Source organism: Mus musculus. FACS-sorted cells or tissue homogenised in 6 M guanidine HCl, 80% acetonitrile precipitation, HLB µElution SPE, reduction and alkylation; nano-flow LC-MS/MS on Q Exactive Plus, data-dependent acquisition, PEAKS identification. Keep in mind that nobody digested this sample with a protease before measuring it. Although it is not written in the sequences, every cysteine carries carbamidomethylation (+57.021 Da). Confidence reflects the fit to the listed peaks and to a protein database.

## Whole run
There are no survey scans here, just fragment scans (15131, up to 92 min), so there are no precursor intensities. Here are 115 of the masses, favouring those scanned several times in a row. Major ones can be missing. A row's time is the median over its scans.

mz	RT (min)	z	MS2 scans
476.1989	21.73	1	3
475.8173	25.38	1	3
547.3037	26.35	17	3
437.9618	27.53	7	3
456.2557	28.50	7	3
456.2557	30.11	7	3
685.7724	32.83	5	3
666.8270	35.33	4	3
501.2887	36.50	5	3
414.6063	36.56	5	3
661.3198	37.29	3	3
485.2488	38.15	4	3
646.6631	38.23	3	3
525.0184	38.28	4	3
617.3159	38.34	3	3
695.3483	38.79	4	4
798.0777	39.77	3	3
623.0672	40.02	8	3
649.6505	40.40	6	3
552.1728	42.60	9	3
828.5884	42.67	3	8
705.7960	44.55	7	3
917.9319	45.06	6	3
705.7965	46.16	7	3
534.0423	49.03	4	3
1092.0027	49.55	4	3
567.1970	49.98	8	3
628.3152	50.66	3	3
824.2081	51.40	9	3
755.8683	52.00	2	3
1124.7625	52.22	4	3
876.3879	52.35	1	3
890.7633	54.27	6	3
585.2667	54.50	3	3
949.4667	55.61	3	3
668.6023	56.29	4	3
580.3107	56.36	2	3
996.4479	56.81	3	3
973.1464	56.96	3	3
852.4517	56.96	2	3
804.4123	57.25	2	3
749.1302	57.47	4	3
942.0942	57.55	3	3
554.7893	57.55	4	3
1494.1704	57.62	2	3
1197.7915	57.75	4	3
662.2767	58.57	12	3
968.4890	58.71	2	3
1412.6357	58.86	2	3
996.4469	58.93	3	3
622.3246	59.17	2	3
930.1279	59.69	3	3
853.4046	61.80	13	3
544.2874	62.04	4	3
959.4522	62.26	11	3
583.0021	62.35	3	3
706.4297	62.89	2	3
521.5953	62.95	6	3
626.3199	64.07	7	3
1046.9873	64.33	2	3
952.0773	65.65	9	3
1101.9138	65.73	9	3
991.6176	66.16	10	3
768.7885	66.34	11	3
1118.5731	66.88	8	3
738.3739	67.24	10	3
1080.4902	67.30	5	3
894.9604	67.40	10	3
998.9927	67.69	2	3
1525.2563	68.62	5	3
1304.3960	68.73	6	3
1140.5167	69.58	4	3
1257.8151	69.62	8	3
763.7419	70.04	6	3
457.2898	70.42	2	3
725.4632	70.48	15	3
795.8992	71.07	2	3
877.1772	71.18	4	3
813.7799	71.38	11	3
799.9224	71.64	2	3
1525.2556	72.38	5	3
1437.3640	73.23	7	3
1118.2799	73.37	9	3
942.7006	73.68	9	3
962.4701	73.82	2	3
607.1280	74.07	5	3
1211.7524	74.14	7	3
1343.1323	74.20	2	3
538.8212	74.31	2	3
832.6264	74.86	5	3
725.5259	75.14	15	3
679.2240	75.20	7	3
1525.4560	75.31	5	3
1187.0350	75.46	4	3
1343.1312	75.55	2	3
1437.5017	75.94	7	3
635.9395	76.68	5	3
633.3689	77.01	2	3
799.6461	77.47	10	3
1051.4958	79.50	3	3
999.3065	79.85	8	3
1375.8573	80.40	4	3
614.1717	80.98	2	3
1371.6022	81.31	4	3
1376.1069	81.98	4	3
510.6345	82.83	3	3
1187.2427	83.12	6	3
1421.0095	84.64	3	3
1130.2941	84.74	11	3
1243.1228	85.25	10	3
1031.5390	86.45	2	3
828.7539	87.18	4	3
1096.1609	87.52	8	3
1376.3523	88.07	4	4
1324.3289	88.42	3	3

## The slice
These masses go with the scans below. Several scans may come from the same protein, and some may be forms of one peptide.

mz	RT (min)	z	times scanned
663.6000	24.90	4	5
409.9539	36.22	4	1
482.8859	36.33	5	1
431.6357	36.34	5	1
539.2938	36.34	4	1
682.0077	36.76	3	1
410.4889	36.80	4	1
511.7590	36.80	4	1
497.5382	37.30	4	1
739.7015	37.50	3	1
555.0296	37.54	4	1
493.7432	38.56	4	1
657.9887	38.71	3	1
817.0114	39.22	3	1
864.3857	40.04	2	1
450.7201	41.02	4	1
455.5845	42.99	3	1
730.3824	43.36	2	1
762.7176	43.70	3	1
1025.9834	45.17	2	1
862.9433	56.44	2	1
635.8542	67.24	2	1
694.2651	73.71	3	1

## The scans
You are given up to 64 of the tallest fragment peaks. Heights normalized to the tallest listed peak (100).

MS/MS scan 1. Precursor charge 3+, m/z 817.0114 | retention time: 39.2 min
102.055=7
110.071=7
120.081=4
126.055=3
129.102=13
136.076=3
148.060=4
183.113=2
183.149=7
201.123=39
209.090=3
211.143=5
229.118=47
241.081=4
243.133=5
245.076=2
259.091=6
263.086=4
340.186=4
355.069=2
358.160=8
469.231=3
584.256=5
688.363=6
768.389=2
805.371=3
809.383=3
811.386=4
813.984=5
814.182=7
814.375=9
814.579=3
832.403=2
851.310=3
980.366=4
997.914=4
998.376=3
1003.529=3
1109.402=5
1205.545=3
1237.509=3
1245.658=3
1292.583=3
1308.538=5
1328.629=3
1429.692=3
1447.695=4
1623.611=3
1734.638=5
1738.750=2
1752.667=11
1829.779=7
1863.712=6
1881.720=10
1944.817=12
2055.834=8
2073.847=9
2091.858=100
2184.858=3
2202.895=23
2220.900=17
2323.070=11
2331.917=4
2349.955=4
Labelled peaks: y1 = 148.060, y2 = 263.086, y7 = 851.310, y8 = 980.366, y9 = 1109.402, y10 = 1237.509, y11 = 1308.538, y15 = 1752.667, y16 = 1881.720, y17 2+ = 997.914, y18 = 2091.858, y19 = 2220.900, y20 = 2349.955, b2 = 229.118, b3 = 358.160, y2-H2O = 245.076, y16-H2O = 1863.712, y18-H2O = 2073.847, y19-H2O = 2202.895, y20-H2O = 2331.917, a2 = 201.123, PL-CO internal = 183.149, PL internal = 211.143, EE-H2O internal = 241.081, LE internal = 243.133, EE internal = 259.091, EPL internal = 340.186, EEPL internal = 469.231, PLEED internal = 584.256, Imm-E = 102.055
Top hit: VEEPLEEDEAAKEEKEESDDE (prob. 99%)
From: Endoplasmin (Hsp90b1, P08113)

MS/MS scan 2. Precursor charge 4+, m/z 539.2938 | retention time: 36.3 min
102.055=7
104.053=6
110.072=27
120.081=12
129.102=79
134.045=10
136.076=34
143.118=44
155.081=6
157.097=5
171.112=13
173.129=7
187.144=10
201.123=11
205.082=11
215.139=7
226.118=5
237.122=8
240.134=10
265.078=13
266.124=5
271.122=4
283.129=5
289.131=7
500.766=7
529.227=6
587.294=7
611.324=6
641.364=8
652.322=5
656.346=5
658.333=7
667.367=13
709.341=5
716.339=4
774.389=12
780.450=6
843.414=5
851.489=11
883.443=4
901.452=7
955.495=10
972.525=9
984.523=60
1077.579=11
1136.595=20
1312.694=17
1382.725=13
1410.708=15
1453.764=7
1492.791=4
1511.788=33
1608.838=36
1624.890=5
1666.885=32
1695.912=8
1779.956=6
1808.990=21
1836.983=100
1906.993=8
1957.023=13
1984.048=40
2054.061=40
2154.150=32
Labelled peaks: y1 = 134.045, y2 = 205.082, y5 = 611.324, y6 = 774.389, y8 = 984.523, y15 = 1624.890, y16 = 1695.912, y18 = 1984.048, b2 = 171.112, b6 = 587.294, b7 = 658.333, b17 = 1836.983, a2 = 143.118, a17 = 1808.990, precursor 2+ = 1077.579, precursor = 2154.150, PLYRH internal = 667.367, PLYRHI internal = 780.450, Imm-E = 102.055, Imm-H = 110.072, Imm-Y = 136.076
Top hit: AVCKAGAVEKGVPLYRHIAD (prob. 99%)
From: Alpha-enolase (Eno1, P17182)

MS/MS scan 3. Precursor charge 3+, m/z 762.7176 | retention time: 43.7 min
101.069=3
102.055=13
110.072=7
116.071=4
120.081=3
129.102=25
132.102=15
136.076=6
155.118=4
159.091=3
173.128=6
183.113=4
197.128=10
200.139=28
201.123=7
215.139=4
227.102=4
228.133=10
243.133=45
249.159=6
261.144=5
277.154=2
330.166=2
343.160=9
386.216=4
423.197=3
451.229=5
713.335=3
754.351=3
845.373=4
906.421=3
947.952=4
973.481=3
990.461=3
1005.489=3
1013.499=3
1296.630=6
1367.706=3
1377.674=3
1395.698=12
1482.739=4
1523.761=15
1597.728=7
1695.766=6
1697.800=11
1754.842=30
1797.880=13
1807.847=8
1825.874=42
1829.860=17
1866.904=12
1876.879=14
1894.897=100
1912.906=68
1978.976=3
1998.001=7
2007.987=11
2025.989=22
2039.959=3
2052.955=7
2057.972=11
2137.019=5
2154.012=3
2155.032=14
Labelled peaks: y1 = 132.102, y2 = 261.144, b2 = 200.139, b3 = 386.216, b7 = 845.373, b11 = 1296.630, b12 = 1395.698, b13 = 1482.739, b17 = 1754.842, b18 = 1825.874, b19 = 1912.906, b20 = 2025.989, b20 2+ = 1013.499, b21 = 2155.032, y2-H2O = 243.133, b2-NH3 = 183.113, b12-H2O = 1377.674, b19-H2O = 1894.897, b19-H2O 2+ = 947.952, b20-H2O = 2007.987, b21-H2O = 2137.019, a12 = 1367.706, a18 = 1797.880, a20 = 1998.001, SL-CO internal = 173.128, SL internal = 201.123, SLE internal = 330.166, Imm-E = 102.055, Imm-H = 110.072, Imm-W = 159.091
Top hit: AKWNTEDKVSHVSTGGGASLEL (prob. 99%)
From: Phosphoglycerate kinase 1 (Pgk1, P09411)

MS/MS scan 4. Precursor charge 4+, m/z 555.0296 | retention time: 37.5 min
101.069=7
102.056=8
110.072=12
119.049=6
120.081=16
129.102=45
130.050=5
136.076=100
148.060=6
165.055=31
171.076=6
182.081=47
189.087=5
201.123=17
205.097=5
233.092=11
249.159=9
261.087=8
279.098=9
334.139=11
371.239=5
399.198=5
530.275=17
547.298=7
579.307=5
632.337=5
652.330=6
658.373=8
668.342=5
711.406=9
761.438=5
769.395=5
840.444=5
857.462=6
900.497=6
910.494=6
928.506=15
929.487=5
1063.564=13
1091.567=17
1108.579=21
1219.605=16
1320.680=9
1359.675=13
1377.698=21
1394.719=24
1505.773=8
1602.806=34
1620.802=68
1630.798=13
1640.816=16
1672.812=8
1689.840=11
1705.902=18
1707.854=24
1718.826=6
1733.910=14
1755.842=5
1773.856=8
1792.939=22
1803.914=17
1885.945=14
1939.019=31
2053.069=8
Labelled peaks: y1 = 182.081, b4 = 530.275, b5 = 658.373, b7 = 857.462, b8 = 928.506, b9 = 1091.567, b10 = 1219.605, b11 = 1320.680, b12 = 1377.698, b13 = 1505.773, b14 = 1620.802, b15 = 1733.910, y2-NH3 = 279.098, b6-H2O = 711.406, b7-NH3 = 840.444, b8-H2O = 910.494, b11-NH3 2+ = 652.330, b12-H2O = 1359.675, b14-H2O = 1602.806, b16-NH3 = 1803.914, a1 = 102.056, a3 = 371.239, a15 = 1705.902, ST-H2O internal = 171.076, ST internal = 189.087, IS internal = 201.123, Imm-Y = 136.076
Top hit: ERIMKAQAYQTGKDISTNY (prob. 99%)
From: Endoplasmin (Hsp90b1, P08113)

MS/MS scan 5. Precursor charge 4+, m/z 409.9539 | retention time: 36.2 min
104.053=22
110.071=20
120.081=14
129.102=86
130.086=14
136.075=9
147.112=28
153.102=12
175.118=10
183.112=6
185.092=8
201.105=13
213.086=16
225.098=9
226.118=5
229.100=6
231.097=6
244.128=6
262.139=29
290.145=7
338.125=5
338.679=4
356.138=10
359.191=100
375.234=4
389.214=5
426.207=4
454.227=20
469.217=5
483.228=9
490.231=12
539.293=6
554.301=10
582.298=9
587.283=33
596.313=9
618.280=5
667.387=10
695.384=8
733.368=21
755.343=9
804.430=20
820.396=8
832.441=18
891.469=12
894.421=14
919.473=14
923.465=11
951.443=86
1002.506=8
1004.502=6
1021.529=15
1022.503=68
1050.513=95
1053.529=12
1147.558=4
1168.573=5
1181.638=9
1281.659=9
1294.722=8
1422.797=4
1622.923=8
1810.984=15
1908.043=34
Labelled peaks: y1 = 147.112, y2 = 262.139, y3 = 359.191, y4 = 490.231, y5 = 587.283, y11 = 1168.573, y12 = 1281.659, b3 = 356.138, b4 = 469.217, b8 = 894.421, b9 = 951.443, b10 = 1050.513, b11 = 1147.558, y1-H2O = 129.102, y1-NH3 = 130.086, y2-H2O = 244.128, b3-H2O = 338.125, PD-CO internal = 185.092, PM-CO internal = 201.105, PD internal = 213.086, SH internal = 225.098, PM internal = 229.100, GRPD internal = 426.207, Imm-M = 104.053, Imm-H = 110.071
Top hit: MSHLGRPDGVPMPDK (prob. 99%)
From: Phosphoglycerate kinase 1 (Pgk1, P09411)

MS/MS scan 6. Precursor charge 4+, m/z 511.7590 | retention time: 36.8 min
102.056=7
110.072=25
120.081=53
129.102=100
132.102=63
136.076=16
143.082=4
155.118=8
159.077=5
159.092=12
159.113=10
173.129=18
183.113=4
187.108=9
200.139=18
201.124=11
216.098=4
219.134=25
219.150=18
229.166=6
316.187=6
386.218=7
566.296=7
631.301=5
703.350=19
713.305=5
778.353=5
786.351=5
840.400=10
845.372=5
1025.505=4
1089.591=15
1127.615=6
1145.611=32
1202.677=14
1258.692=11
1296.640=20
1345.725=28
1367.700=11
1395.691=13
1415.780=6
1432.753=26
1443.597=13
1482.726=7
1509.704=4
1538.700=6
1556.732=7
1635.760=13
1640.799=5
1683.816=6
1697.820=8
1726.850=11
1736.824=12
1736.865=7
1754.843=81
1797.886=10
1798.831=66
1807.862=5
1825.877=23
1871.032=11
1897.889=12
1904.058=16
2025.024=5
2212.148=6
Relative to scan 3, this peptide measures about 242.12 Da lighter. The peaks in common include that scan's b3, b7, b11, b12, b13, b17, b18 and y1.
Labelled peaks: y1 = 132.102, y2 = 219.134, b2 = 200.139, b3 = 386.218, b7 = 845.372, b11 = 1296.640, b12 = 1395.691, b13 = 1482.726, b15 = 1640.799, b16 = 1697.820, b17 = 1754.843, b18 = 1825.877, y2-H2O = 201.124, y8-H2O = 631.301, b2-NH3 = 183.113, b16-H2O 2+ = 840.400, b17-H2O = 1736.824, b18-H2O = 1807.862, a12 = 1367.700, a17 = 1726.850, a18 = 1797.886, TGG internal = 216.098, Imm-E = 102.056, Imm-H = 110.072, Imm-W = 159.092
Top hit: AKWNTEDKVSHVSTGGGASL (prob. 99%)
From: Phosphoglycerate kinase 1 (Pgk1, P09411)

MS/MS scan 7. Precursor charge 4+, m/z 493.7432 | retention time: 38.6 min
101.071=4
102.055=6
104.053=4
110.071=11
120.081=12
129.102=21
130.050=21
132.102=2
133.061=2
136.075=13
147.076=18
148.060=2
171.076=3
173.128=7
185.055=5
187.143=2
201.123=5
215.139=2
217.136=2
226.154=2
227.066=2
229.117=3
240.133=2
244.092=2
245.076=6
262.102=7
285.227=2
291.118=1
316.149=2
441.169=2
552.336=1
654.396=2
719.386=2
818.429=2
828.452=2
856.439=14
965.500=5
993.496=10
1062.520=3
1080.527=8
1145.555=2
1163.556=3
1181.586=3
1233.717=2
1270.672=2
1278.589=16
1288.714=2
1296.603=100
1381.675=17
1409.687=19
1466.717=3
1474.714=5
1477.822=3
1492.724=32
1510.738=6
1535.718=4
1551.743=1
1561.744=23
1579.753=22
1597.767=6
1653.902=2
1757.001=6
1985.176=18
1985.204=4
Labelled peaks: y1 = 147.076, y2 = 262.102, b6 = 719.386, b7 = 856.439, b8 = 993.496, b9 = 1080.527, b10 = 1181.586, b11 = 1296.603, b12 = 1409.687, b13 = 1510.738, b14 = 1597.767, y1-NH3 = 130.050, y2-H2O = 244.092, y2-NH3 = 245.076, b9-H2O = 1062.520, b10-H2O = 1163.556, b11-H2O = 1278.589, b13-H2O = 1492.724, b14-H2O = 1579.753, a8 = 965.500, SL-CO internal = 173.128, IT-CO internal = 187.143, SL internal = 201.123, IT internal = 215.139, DI internal = 229.117, SLD internal = 316.149, HSTD internal = 441.169, Imm-Q = 101.071, Imm-H = 110.071, Imm-F = 120.081
Top hit: LRFQSSHHSTDITSLDQ (prob. 99%)
From: Endoplasmin (Hsp90b1, P08113)

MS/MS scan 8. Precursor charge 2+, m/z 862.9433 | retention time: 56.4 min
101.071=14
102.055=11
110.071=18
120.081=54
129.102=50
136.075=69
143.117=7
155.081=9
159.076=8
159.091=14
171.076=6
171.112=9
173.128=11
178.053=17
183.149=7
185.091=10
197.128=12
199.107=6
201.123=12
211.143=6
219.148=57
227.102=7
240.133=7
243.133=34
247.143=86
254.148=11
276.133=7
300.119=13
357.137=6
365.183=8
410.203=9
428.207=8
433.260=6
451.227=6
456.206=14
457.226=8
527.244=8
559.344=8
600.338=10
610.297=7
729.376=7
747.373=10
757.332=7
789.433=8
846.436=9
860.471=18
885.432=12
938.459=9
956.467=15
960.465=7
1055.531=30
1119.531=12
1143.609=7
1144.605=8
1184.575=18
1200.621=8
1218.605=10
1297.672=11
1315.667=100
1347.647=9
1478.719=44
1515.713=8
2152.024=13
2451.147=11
Labelled peaks: y5 = 559.344, y7 = 789.433, y8 = 860.471, y12 = 1218.605, y13 = 1315.667, y14 = 1478.719, b2 = 247.143, b3 = 410.203, y2-H2O = 243.133, y12-H2O = 1200.621, y13-H2O = 1297.672, b13-H2O = 1347.647, a2 = 219.148, VA-CO internal = 143.117, VA internal = 171.112, PS internal = 185.091, PSD internal = 300.119, PSDG internal = 357.137, PSDGV internal = 456.206, PSDGVA internal = 527.244, Imm-E = 102.055, Imm-F = 120.081, Imm-Y = 136.075
Top hit: VFYPSDGVATEKAVEL (prob. 90%)
From: Transketolase (Tkt, P40142)

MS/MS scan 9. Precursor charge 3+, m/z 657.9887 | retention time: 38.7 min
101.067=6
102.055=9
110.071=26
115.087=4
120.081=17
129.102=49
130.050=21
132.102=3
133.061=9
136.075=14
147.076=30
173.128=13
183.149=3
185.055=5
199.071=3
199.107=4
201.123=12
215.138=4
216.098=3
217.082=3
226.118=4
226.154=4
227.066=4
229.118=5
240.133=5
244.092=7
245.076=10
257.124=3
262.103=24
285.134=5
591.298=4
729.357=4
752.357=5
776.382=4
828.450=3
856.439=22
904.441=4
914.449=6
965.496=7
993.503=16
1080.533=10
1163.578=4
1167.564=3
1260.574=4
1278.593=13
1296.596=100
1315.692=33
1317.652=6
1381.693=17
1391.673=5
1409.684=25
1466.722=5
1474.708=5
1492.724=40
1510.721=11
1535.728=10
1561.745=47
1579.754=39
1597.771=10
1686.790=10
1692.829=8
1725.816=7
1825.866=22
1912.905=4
Same neutral mass as scan 7, at another charge and at about the same time. Shared peaks include that scan's b8, b9, b11, b12, b13, b14, y1 and y2.
Labelled peaks: y1 = 147.076, y2 = 262.103, b7 = 856.439, b8 = 993.503, b9 = 1080.533, b10 2+ = 591.298, b11 = 1296.596, b12 = 1409.684, b13 = 1510.721, b14 = 1597.771, b16 = 1825.866, y1-NH3 = 130.050, y2-H2O = 244.092, y2-NH3 = 245.076, b10-H2O = 1163.578, b11-H2O = 1278.593, b12-H2O = 1391.673, b13-H2O = 1492.724, b14-H2O = 1579.754, b15-H2O = 1692.829, b16-H2O 2+ = 904.441, a7 = 828.450, a12 = 1381.693, SL-CO internal = 173.128, TD-H2O internal = 199.071, SL internal = 201.123, IT internal = 215.138, QS internal = 216.098, TD internal = 217.082, DI internal = 229.118, Imm-H = 110.071, Imm-F = 120.081
Top hit: LRFQSSHHSTDITSLDQ (prob. 99%)
From: Endoplasmin (Hsp90b1, P08113)

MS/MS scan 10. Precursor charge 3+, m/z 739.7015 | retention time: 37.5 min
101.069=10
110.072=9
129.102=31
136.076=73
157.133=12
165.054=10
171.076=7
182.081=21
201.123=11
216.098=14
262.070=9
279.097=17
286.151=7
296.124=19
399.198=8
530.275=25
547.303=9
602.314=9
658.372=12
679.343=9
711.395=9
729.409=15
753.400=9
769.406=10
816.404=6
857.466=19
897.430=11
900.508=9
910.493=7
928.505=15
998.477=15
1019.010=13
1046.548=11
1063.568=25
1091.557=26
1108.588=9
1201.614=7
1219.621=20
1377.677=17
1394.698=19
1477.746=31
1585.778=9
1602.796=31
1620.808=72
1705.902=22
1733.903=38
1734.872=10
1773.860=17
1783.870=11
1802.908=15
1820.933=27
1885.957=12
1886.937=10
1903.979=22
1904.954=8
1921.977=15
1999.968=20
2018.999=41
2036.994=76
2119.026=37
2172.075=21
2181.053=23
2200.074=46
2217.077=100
The same neutral mass as scan 4, at another charge and at about the same time. Shared peaks include scan 4's b7, b8, b9, b10, b12, b14, b15 and y1.
Labelled peaks: y1 = 182.081, y2 = 296.124, y8 = 897.430, y9 = 998.477, b2 = 286.151, b4 = 530.275, b5 = 658.372, b6 = 729.409, b7 = 857.466, b8 = 928.505, b9 = 1091.557, b10 = 1219.621, b12 = 1377.677, b13 2+ = 753.400, b14 = 1620.808, b15 = 1733.903, b16 = 1820.933, b17 = 1921.977, y2-NH3 = 279.097, b6-H2O = 711.395, b8-H2O = 910.493, b10-H2O = 1201.614, b14-H2O = 1602.796, b16-H2O = 1802.908, b17-H2O = 1903.979, b17-NH3 = 1904.954, b18-NH3 = 2018.999, a8 = 900.508, a9 = 1063.568, a15 = 1705.902, IS internal = 201.123, TN internal = 216.098, Imm-Q = 101.069, Imm-Y = 136.076
Top hit: ERIMKAQAYQTGKDISTNY (prob. 99%)
From: Endoplasmin (Hsp90b1, P08113)

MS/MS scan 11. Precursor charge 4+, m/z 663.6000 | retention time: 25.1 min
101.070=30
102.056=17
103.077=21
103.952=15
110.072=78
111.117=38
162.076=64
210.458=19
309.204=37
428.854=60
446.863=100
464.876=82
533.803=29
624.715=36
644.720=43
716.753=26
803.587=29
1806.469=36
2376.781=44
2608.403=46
Labelled peaks: no assignments
Top hit: unassigned

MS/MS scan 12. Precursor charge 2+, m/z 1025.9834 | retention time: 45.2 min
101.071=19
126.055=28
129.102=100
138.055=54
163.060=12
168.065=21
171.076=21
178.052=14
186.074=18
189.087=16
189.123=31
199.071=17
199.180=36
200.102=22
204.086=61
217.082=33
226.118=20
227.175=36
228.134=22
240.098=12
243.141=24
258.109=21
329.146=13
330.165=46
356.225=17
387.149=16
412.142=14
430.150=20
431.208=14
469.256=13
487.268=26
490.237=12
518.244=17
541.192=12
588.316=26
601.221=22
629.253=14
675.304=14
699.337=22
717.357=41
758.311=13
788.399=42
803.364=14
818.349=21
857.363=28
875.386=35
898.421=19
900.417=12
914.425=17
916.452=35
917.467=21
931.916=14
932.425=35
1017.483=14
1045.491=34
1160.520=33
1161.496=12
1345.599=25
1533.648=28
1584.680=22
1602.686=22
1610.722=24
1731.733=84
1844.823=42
Labelled peaks: y2 = 189.123, b2 = 228.134, b3 = 356.225, b4 = 487.268, b5 = 588.316, b6 = 717.357, b7 = 788.399, b8 = 916.452, b9 = 1045.491, b10 = 1160.520, b12 = 1345.599, b16 2+ = 875.386, b17 2+ = 931.916, b4-H2O = 469.256, b15-H2O = 1602.686, b16-H2O = 1731.733, b17-H2O = 1844.823, EAQ internal = 329.146, SEL internal = 330.165, TSEL internal = 431.208, Imm-Q = 101.071
Top hit: LNKMTEAQEDGQSTSELIG (prob. 99%)
From: Endoplasmin (Hsp90b1, P08113)

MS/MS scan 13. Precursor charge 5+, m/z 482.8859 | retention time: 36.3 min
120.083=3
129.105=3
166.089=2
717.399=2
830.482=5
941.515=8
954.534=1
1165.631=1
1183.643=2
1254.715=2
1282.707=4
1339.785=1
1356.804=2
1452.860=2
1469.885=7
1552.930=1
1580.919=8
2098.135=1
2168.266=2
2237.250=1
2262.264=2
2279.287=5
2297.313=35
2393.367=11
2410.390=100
Labelled peaks: y6 = 830.482, y10 = 1356.804, y11 = 1469.885, y18 = 2297.313, b8 = 941.515, b13 = 1580.919, b18 = 2279.287, y10-NH3 = 1339.785, y11-NH3 = 1452.860, b18-NH3 = 2262.264, a13 = 1552.930, precursor = 2410.390
Top hit: IRTLREGDLKRLEKRREEL (prob. 90%)
From: Protein disulfide-isomerase A5 (Pdia5, Q921X9)

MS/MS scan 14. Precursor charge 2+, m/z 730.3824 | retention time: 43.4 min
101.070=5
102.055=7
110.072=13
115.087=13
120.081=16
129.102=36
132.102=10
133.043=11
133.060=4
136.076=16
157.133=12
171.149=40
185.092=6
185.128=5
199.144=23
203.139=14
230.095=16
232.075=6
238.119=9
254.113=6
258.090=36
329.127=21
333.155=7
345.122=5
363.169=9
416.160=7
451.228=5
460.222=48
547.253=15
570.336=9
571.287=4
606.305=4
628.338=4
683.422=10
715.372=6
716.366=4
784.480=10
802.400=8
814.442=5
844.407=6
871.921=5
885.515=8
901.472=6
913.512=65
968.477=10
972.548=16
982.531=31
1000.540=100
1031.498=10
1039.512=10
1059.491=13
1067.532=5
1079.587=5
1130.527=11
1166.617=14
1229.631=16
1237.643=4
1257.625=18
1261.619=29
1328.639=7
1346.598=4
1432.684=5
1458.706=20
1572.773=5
Labelled peaks: y1 = 132.102, y2 = 203.139, y3 = 363.169, y4 = 460.222, y5 = 547.253, y11 = 1261.619, b2 = 199.144, b5 = 570.336, b6 = 683.422, b8 = 913.512, b9 = 1000.540, b11 = 1257.625, y2-H2O = 185.128, b9-H2O = 982.531, b10-H2O = 1079.587, a2 = 171.149, a8 = 885.515, a9 = 972.548, a11 = 1229.631, SP internal = 185.092, PC-CO internal = 230.095, CA internal = 232.075, PC internal = 258.090, PCA internal = 329.127, SPC internal = 345.122, SPCA internal = 416.160, Imm-Q = 101.070, Imm-E = 102.055, Imm-C(cam) = 133.043
Top hit: VVSQRLTESPCAL (prob. 99%)
From: Endoplasmin (Hsp90b1, P08113)

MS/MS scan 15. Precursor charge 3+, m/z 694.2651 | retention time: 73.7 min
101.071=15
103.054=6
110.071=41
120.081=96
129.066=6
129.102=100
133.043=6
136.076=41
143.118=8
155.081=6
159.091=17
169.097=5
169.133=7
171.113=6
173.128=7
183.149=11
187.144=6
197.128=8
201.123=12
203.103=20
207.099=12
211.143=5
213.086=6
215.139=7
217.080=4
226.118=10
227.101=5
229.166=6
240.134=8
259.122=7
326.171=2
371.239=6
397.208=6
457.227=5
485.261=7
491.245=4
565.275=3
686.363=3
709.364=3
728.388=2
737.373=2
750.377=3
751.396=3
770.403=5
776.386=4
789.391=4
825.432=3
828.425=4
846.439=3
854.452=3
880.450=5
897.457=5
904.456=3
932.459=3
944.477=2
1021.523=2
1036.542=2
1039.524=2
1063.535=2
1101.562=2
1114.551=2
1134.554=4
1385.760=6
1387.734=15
Labelled peaks: no assignments
Top hit: no reliable match

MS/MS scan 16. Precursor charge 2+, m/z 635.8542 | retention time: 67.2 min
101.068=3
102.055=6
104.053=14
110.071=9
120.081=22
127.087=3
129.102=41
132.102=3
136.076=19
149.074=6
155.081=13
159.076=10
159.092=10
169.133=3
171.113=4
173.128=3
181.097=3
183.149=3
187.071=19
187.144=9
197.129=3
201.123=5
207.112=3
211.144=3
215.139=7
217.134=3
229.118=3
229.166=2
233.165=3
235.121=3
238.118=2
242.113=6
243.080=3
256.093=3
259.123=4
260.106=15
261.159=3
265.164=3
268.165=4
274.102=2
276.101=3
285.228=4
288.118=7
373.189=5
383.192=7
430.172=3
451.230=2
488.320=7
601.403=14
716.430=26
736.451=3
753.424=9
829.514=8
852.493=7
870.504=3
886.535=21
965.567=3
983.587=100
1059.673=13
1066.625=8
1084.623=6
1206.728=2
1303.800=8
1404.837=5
Labelled peaks: y1 = 132.102, y4 = 488.320, y5 = 601.403, y6 = 716.430, y7 = 829.514, y8 = 886.535, y9 = 983.587, b2 = 187.071, b3 = 288.118, y10-H2O = 1066.625, a2 = 159.076, PG-CO internal = 127.087, PG internal = 155.081, GI internal = 171.113, LT-CO internal = 187.144, LT-H2O internal = 197.129, ID-CO internal = 201.123, LT internal = 215.139, ID internal = 229.118, PGI internal = 268.165, PGID internal = 383.192
Top hit: DATPGIDLTRVL (prob. 99%)
From: Keratin, type I cytoskeletal 13 (Krt13, P08730) (or a close relative)

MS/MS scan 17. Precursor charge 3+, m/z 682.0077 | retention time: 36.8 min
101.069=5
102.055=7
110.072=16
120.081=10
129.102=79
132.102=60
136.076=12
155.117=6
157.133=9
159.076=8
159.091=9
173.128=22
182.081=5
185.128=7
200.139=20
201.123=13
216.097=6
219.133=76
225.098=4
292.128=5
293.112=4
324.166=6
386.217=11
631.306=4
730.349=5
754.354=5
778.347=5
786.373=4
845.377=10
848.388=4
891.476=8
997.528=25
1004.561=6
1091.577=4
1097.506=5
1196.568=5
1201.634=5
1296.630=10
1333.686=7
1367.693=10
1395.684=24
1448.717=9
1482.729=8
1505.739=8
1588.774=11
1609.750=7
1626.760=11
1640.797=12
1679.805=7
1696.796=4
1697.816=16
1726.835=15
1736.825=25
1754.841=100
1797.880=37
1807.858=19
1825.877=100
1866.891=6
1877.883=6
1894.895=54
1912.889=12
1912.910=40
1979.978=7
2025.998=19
The same neutral mass as scan 6, in a different charge state and at about the same time. Recurring here: scan 6's b11, b13, b15, b16, b17, b18, y1 and y2.
Labelled peaks: y1 = 132.102, y2 = 219.133, b2 = 200.139, b3 = 386.217, b6 = 730.349, b7 = 845.377, b11 = 1296.630, b13 = 1482.729, b15 = 1640.797, b16 = 1697.816, b17 = 1754.841, b18 = 1825.877, b19 = 1912.910, y2-H2O = 201.123, y8-H2O = 631.306, b16-H2O = 1679.805, b17-H2O = 1736.825, b18-H2O = 1807.858, b19-H2O = 1894.895, a17 = 1726.835, a18 = 1797.880, TG internal = 159.076, NT internal = 216.097, SH internal = 225.098, VSH internal = 324.166, Imm-E = 102.055, Imm-H = 110.072, Imm-W = 159.091
Top hit: AKWNTEDKVSHVSTGGGASL (prob. 99%)
From: Phosphoglycerate kinase 1 (Pgk1, P09411)

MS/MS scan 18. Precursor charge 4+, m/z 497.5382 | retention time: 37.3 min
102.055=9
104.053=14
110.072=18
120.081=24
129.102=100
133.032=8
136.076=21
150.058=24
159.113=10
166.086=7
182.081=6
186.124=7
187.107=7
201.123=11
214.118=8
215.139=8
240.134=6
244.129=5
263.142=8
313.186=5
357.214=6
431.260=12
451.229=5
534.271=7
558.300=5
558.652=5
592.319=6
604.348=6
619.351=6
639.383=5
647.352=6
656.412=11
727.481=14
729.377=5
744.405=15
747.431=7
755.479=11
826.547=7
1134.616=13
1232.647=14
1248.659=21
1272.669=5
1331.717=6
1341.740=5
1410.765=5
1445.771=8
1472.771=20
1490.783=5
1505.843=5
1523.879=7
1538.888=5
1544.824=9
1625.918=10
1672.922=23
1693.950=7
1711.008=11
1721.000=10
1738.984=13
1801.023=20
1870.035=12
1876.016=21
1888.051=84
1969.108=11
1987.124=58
Labelled peaks: y1 = 150.058, y2 = 263.142, y5 = 619.351, y6 = 747.431, y10 = 1232.647, y11 = 1331.717, y12 = 1445.771, y13 = 1544.824, y14 = 1672.922, y15 = 1801.023, y16 = 1888.051, b2 = 187.107, b6 = 656.412, b7 = 755.479, y9-H2O 2+ = 558.300, y16-H2O = 1870.035, b6-NH3 = 639.383, a2 = 159.113, a7 = 727.481, precursor = 1987.124, VNV internal = 313.186, KID internal = 357.214, Imm-E = 102.055, Imm-M = 104.053
Top hit: VSKKVNVVEQEKIDKLM (prob. 99%)
From: Alpha-enolase (Eno1, P17182)

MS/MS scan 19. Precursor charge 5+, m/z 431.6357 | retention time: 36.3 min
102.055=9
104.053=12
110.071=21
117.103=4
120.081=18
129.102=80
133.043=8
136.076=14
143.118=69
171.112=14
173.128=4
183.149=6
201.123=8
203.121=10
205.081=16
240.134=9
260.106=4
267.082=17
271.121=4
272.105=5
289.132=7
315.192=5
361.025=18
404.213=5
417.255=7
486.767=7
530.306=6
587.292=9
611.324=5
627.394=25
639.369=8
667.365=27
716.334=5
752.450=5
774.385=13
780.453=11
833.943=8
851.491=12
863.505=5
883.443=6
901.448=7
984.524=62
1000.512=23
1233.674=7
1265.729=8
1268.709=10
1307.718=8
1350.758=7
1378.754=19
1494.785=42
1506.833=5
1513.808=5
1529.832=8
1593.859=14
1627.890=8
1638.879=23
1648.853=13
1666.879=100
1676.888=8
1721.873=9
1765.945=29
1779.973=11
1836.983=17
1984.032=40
Same neutral mass as scan 2, in a different charge state and at about the same time. The peaks in common include that scan's b2, b6, b17, y2, y5, y6, y8 and y18.
Labelled peaks: y2 = 205.081, y5 = 611.324, y6 = 774.385, y8 = 984.524, y11 = 1268.709, y18 = 1984.032, b2 = 171.112, b6 = 587.292, b17 = 1836.983, a2 = 143.118, PLYR internal = 530.306, PLYRH internal = 667.365, PLYRHI internal = 780.453, Imm-E = 102.055, Imm-H = 110.071, Imm-C(cam) = 133.043, Imm-Y = 136.076
Top hit: AVCKAGAVEKGVPLYRHIAD (prob. 90%)
From: Alpha-enolase (Eno1, P17182)

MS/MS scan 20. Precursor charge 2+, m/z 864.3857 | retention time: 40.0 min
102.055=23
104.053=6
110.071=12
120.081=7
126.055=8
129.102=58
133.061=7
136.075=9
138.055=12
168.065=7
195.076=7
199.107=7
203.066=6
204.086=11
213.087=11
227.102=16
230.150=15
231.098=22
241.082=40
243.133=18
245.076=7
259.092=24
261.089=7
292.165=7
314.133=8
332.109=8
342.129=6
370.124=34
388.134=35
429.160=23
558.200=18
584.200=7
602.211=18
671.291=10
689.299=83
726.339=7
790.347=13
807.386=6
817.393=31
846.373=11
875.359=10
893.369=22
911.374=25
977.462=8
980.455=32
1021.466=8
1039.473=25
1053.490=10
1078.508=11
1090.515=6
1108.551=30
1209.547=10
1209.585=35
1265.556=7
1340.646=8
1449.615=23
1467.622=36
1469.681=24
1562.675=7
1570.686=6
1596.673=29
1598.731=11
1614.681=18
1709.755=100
Labelled peaks: y6 = 689.299, y7 = 817.393, y8 = 980.455, y9 = 1108.551, y10 = 1209.585, y11 = 1340.646, y12 = 1469.681, y13 = 1598.731, b2 = 259.092, b3 = 388.134, b7 = 911.374, b8 = 1039.473, b10 = 1265.556, b12 = 1467.622, b13 = 1596.673, y2-H2O = 243.133, y6-H2O = 671.291, y12-H2O 2+ = 726.339, b2-H2O = 241.082, b3-H2O = 370.124, b5-H2O = 602.211, b7-H2O = 893.369, b8-H2O = 1021.466, b12-H2O = 1449.615, a1 = 102.055, a2 = 231.098, PE-CO internal = 199.107, SD internal = 203.066, PE internal = 227.102, TK internal = 230.150, DE internal = 245.076, EM internal = 261.089, KY internal = 292.165, PES internal = 314.133, ESD internal = 332.109, PESD internal = 429.160, PESDE internal = 558.200, Imm-M = 104.053, Imm-Y = 136.075
Top hit: EEEMTKYKPESDEL (prob. 99%)
From: Protein disulfide-isomerase (P4hb, P09103)

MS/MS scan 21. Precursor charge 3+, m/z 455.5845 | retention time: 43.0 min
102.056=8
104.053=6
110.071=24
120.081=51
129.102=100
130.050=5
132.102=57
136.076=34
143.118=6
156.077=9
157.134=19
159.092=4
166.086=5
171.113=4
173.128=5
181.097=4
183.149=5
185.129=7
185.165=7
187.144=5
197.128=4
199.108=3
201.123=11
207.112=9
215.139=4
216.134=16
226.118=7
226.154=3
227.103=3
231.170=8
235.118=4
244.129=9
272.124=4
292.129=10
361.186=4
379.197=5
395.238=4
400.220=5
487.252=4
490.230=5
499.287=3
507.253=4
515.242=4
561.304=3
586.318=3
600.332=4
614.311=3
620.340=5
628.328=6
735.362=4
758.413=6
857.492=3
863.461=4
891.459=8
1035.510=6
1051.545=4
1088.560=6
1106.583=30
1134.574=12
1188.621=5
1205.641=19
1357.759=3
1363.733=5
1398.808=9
Labelled peaks: y1 = 132.102, y2 = 231.170, b2 = 216.134, b3 = 379.197, b4 = 507.253, b5 = 620.340, b6 = 735.362, b7 = 863.461, b9 = 1035.510, b10 = 1134.574, b2-NH3 = 199.108, b3-H2O = 361.186, b3-H2O 2+ = 181.097, b4-NH3 = 490.230, a10 = 1106.583, DGV internal = 272.124, KDGV internal = 400.220, Imm-Y = 136.076
Top hit: SKYQLDKDGVVL (prob. 99%)
From: Protein disulfide-isomerase (P4hb, P09103)

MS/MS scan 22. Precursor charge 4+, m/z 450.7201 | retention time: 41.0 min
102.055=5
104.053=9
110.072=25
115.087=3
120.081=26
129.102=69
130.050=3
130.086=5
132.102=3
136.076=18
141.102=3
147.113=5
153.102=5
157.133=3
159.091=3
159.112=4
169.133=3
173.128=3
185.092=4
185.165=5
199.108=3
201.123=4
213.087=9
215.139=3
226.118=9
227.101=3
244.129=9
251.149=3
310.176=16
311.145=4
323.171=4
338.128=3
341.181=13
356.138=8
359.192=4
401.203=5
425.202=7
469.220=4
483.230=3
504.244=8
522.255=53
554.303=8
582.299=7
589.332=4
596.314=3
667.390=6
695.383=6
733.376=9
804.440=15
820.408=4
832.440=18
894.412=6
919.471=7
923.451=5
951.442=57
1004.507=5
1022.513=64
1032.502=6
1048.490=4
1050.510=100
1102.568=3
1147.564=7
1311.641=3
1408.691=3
Against scan 5, this peptide measures about 163.06 Da heavier. Recurring here: that scan's b3, b4, b8, b9, b10 and b11. Shifted by that mass: that scan's y1 to 310.176 (y2 here), y2 to 425.202 (y3 here), y3 to 522.255 (y4 here).
Labelled peaks: y2 = 310.176, y3 = 425.202, y4 = 522.255, b3 = 356.138, b4 = 469.220, b8 = 894.412, b9 = 951.442, b10 = 1050.510, b11 = 1147.564, y4-H2O = 504.244, b3-H2O = 338.128, b10-H2O = 1032.502, a9 = 923.451, a10 = 1022.513, PD-CO internal = 185.092, PD internal = 213.087, DK internal = 244.129, HL internal = 251.149, PDK internal = 341.181, Imm-M = 104.053, Imm-H = 110.072, Imm-Y = 136.076
Top hit: MSHLGRPDGVPMPDKY (prob. 99%)
From: Phosphoglycerate kinase 1 (Pgk1, P09411)

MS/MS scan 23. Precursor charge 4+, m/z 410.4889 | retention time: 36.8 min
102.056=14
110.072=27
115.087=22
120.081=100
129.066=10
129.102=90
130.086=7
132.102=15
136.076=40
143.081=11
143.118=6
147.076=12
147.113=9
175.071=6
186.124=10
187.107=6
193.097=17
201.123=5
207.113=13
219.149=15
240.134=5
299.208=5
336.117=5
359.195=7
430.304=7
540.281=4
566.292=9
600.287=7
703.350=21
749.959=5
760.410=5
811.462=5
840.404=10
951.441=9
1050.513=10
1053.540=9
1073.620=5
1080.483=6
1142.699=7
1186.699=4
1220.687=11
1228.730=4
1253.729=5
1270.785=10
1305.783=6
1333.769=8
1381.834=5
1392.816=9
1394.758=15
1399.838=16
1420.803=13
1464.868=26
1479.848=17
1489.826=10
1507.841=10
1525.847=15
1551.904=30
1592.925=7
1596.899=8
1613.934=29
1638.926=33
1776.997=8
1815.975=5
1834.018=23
Labelled peaks: y1 = 132.102, y4 = 430.304, y13 = 1464.868, y14 = 1551.904, b2 = 175.071, b13 = 1394.758, b14 = 1507.841, b14-H2O = 1489.826, a2 = 147.076, a14 = 1479.848, precursor = 1638.926, GKI internal = 299.208, Imm-E = 102.056, Imm-F = 120.081
Top hit: SSFKRAAEGFKGKIL (prob. 90%)
From: Protein disulfide-isomerase (P4hb, P09103)

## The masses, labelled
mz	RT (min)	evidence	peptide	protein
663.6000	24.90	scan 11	unknown	-
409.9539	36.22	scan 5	MSHLGRPDGVPMPDK	Pgk1
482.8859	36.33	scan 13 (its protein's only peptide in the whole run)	IRTLREGDLKRLEKRREEL	Pdia5 (rests on one peptide)
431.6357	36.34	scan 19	AVCKAGAVEKGVPLYRHIAD	Eno1
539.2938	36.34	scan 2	AVCKAGAVEKGVPLYRHIAD	Eno1
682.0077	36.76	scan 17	AKWNTEDKVSHVSTGGGASL	Pgk1
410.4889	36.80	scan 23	SSFKRAAEGFKGKIL	P4hb
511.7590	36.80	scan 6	AKWNTEDKVSHVSTGGGASL	Pgk1
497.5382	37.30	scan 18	VSKKVNVVEQEKIDKLM	Eno1
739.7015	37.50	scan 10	ERIMKAQAYQTGKDISTNY	Hsp90b1
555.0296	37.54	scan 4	ERIMKAQAYQTGKDISTNY	Hsp90b1
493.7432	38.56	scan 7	LRFQSSHHSTDITSLDQ	Hsp90b1
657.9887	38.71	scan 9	LRFQSSHHSTDITSLDQ	Hsp90b1
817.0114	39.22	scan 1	VEEPLEEDEAAKEEKEESDDE	Hsp90b1
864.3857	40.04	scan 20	EEEMTKYKPESDEL	P4hb
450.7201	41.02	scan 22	MSHLGRPDGVPMPDKY	Pgk1
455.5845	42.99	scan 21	SKYQLDKDGVVL	P4hb
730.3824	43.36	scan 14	VVSQRLTESPCAL	Hsp90b1
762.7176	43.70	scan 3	AKWNTEDKVSHVSTGGGASLEL	Pgk1
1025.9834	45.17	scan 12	LNKMTEAQEDGQSTSELIG	Hsp90b1
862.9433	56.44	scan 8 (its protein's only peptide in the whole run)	VFYPSDGVATEKAVEL	Tkt (rests on one peptide)
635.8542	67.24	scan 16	DATPGIDLTRVL	Krt13 (or a close relative)
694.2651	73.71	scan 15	unknown	-

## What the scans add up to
- Scans 1, 4, 7, 9, 10, 12 and 14: 5 peptides of Endoplasmin (Hsp90b1, P08113). These scans cover residues 175-193, 289-309, 510-526, 635-647 and 659-677 of its 802 residues.
- Scans 2, 18 and 19: 2 peptides of Alpha-enolase (Eno1, P17182). These scans cover residues 78-94 and 117-136 of its 434 residues.
- Scans 3, 5, 6, 17 and 22: 4 peptides of Phosphoglycerate kinase 1 (Pgk1, P09411). These scans cover residues 61-76 and 381-402 of its 417 residues.
- Scans 20, 21 and 23: 3 peptides of Protein disulfide-isomerase (P4hb, P09103). These scans cover residues 196-207, 275-289 and 323-336 of its 509 residues.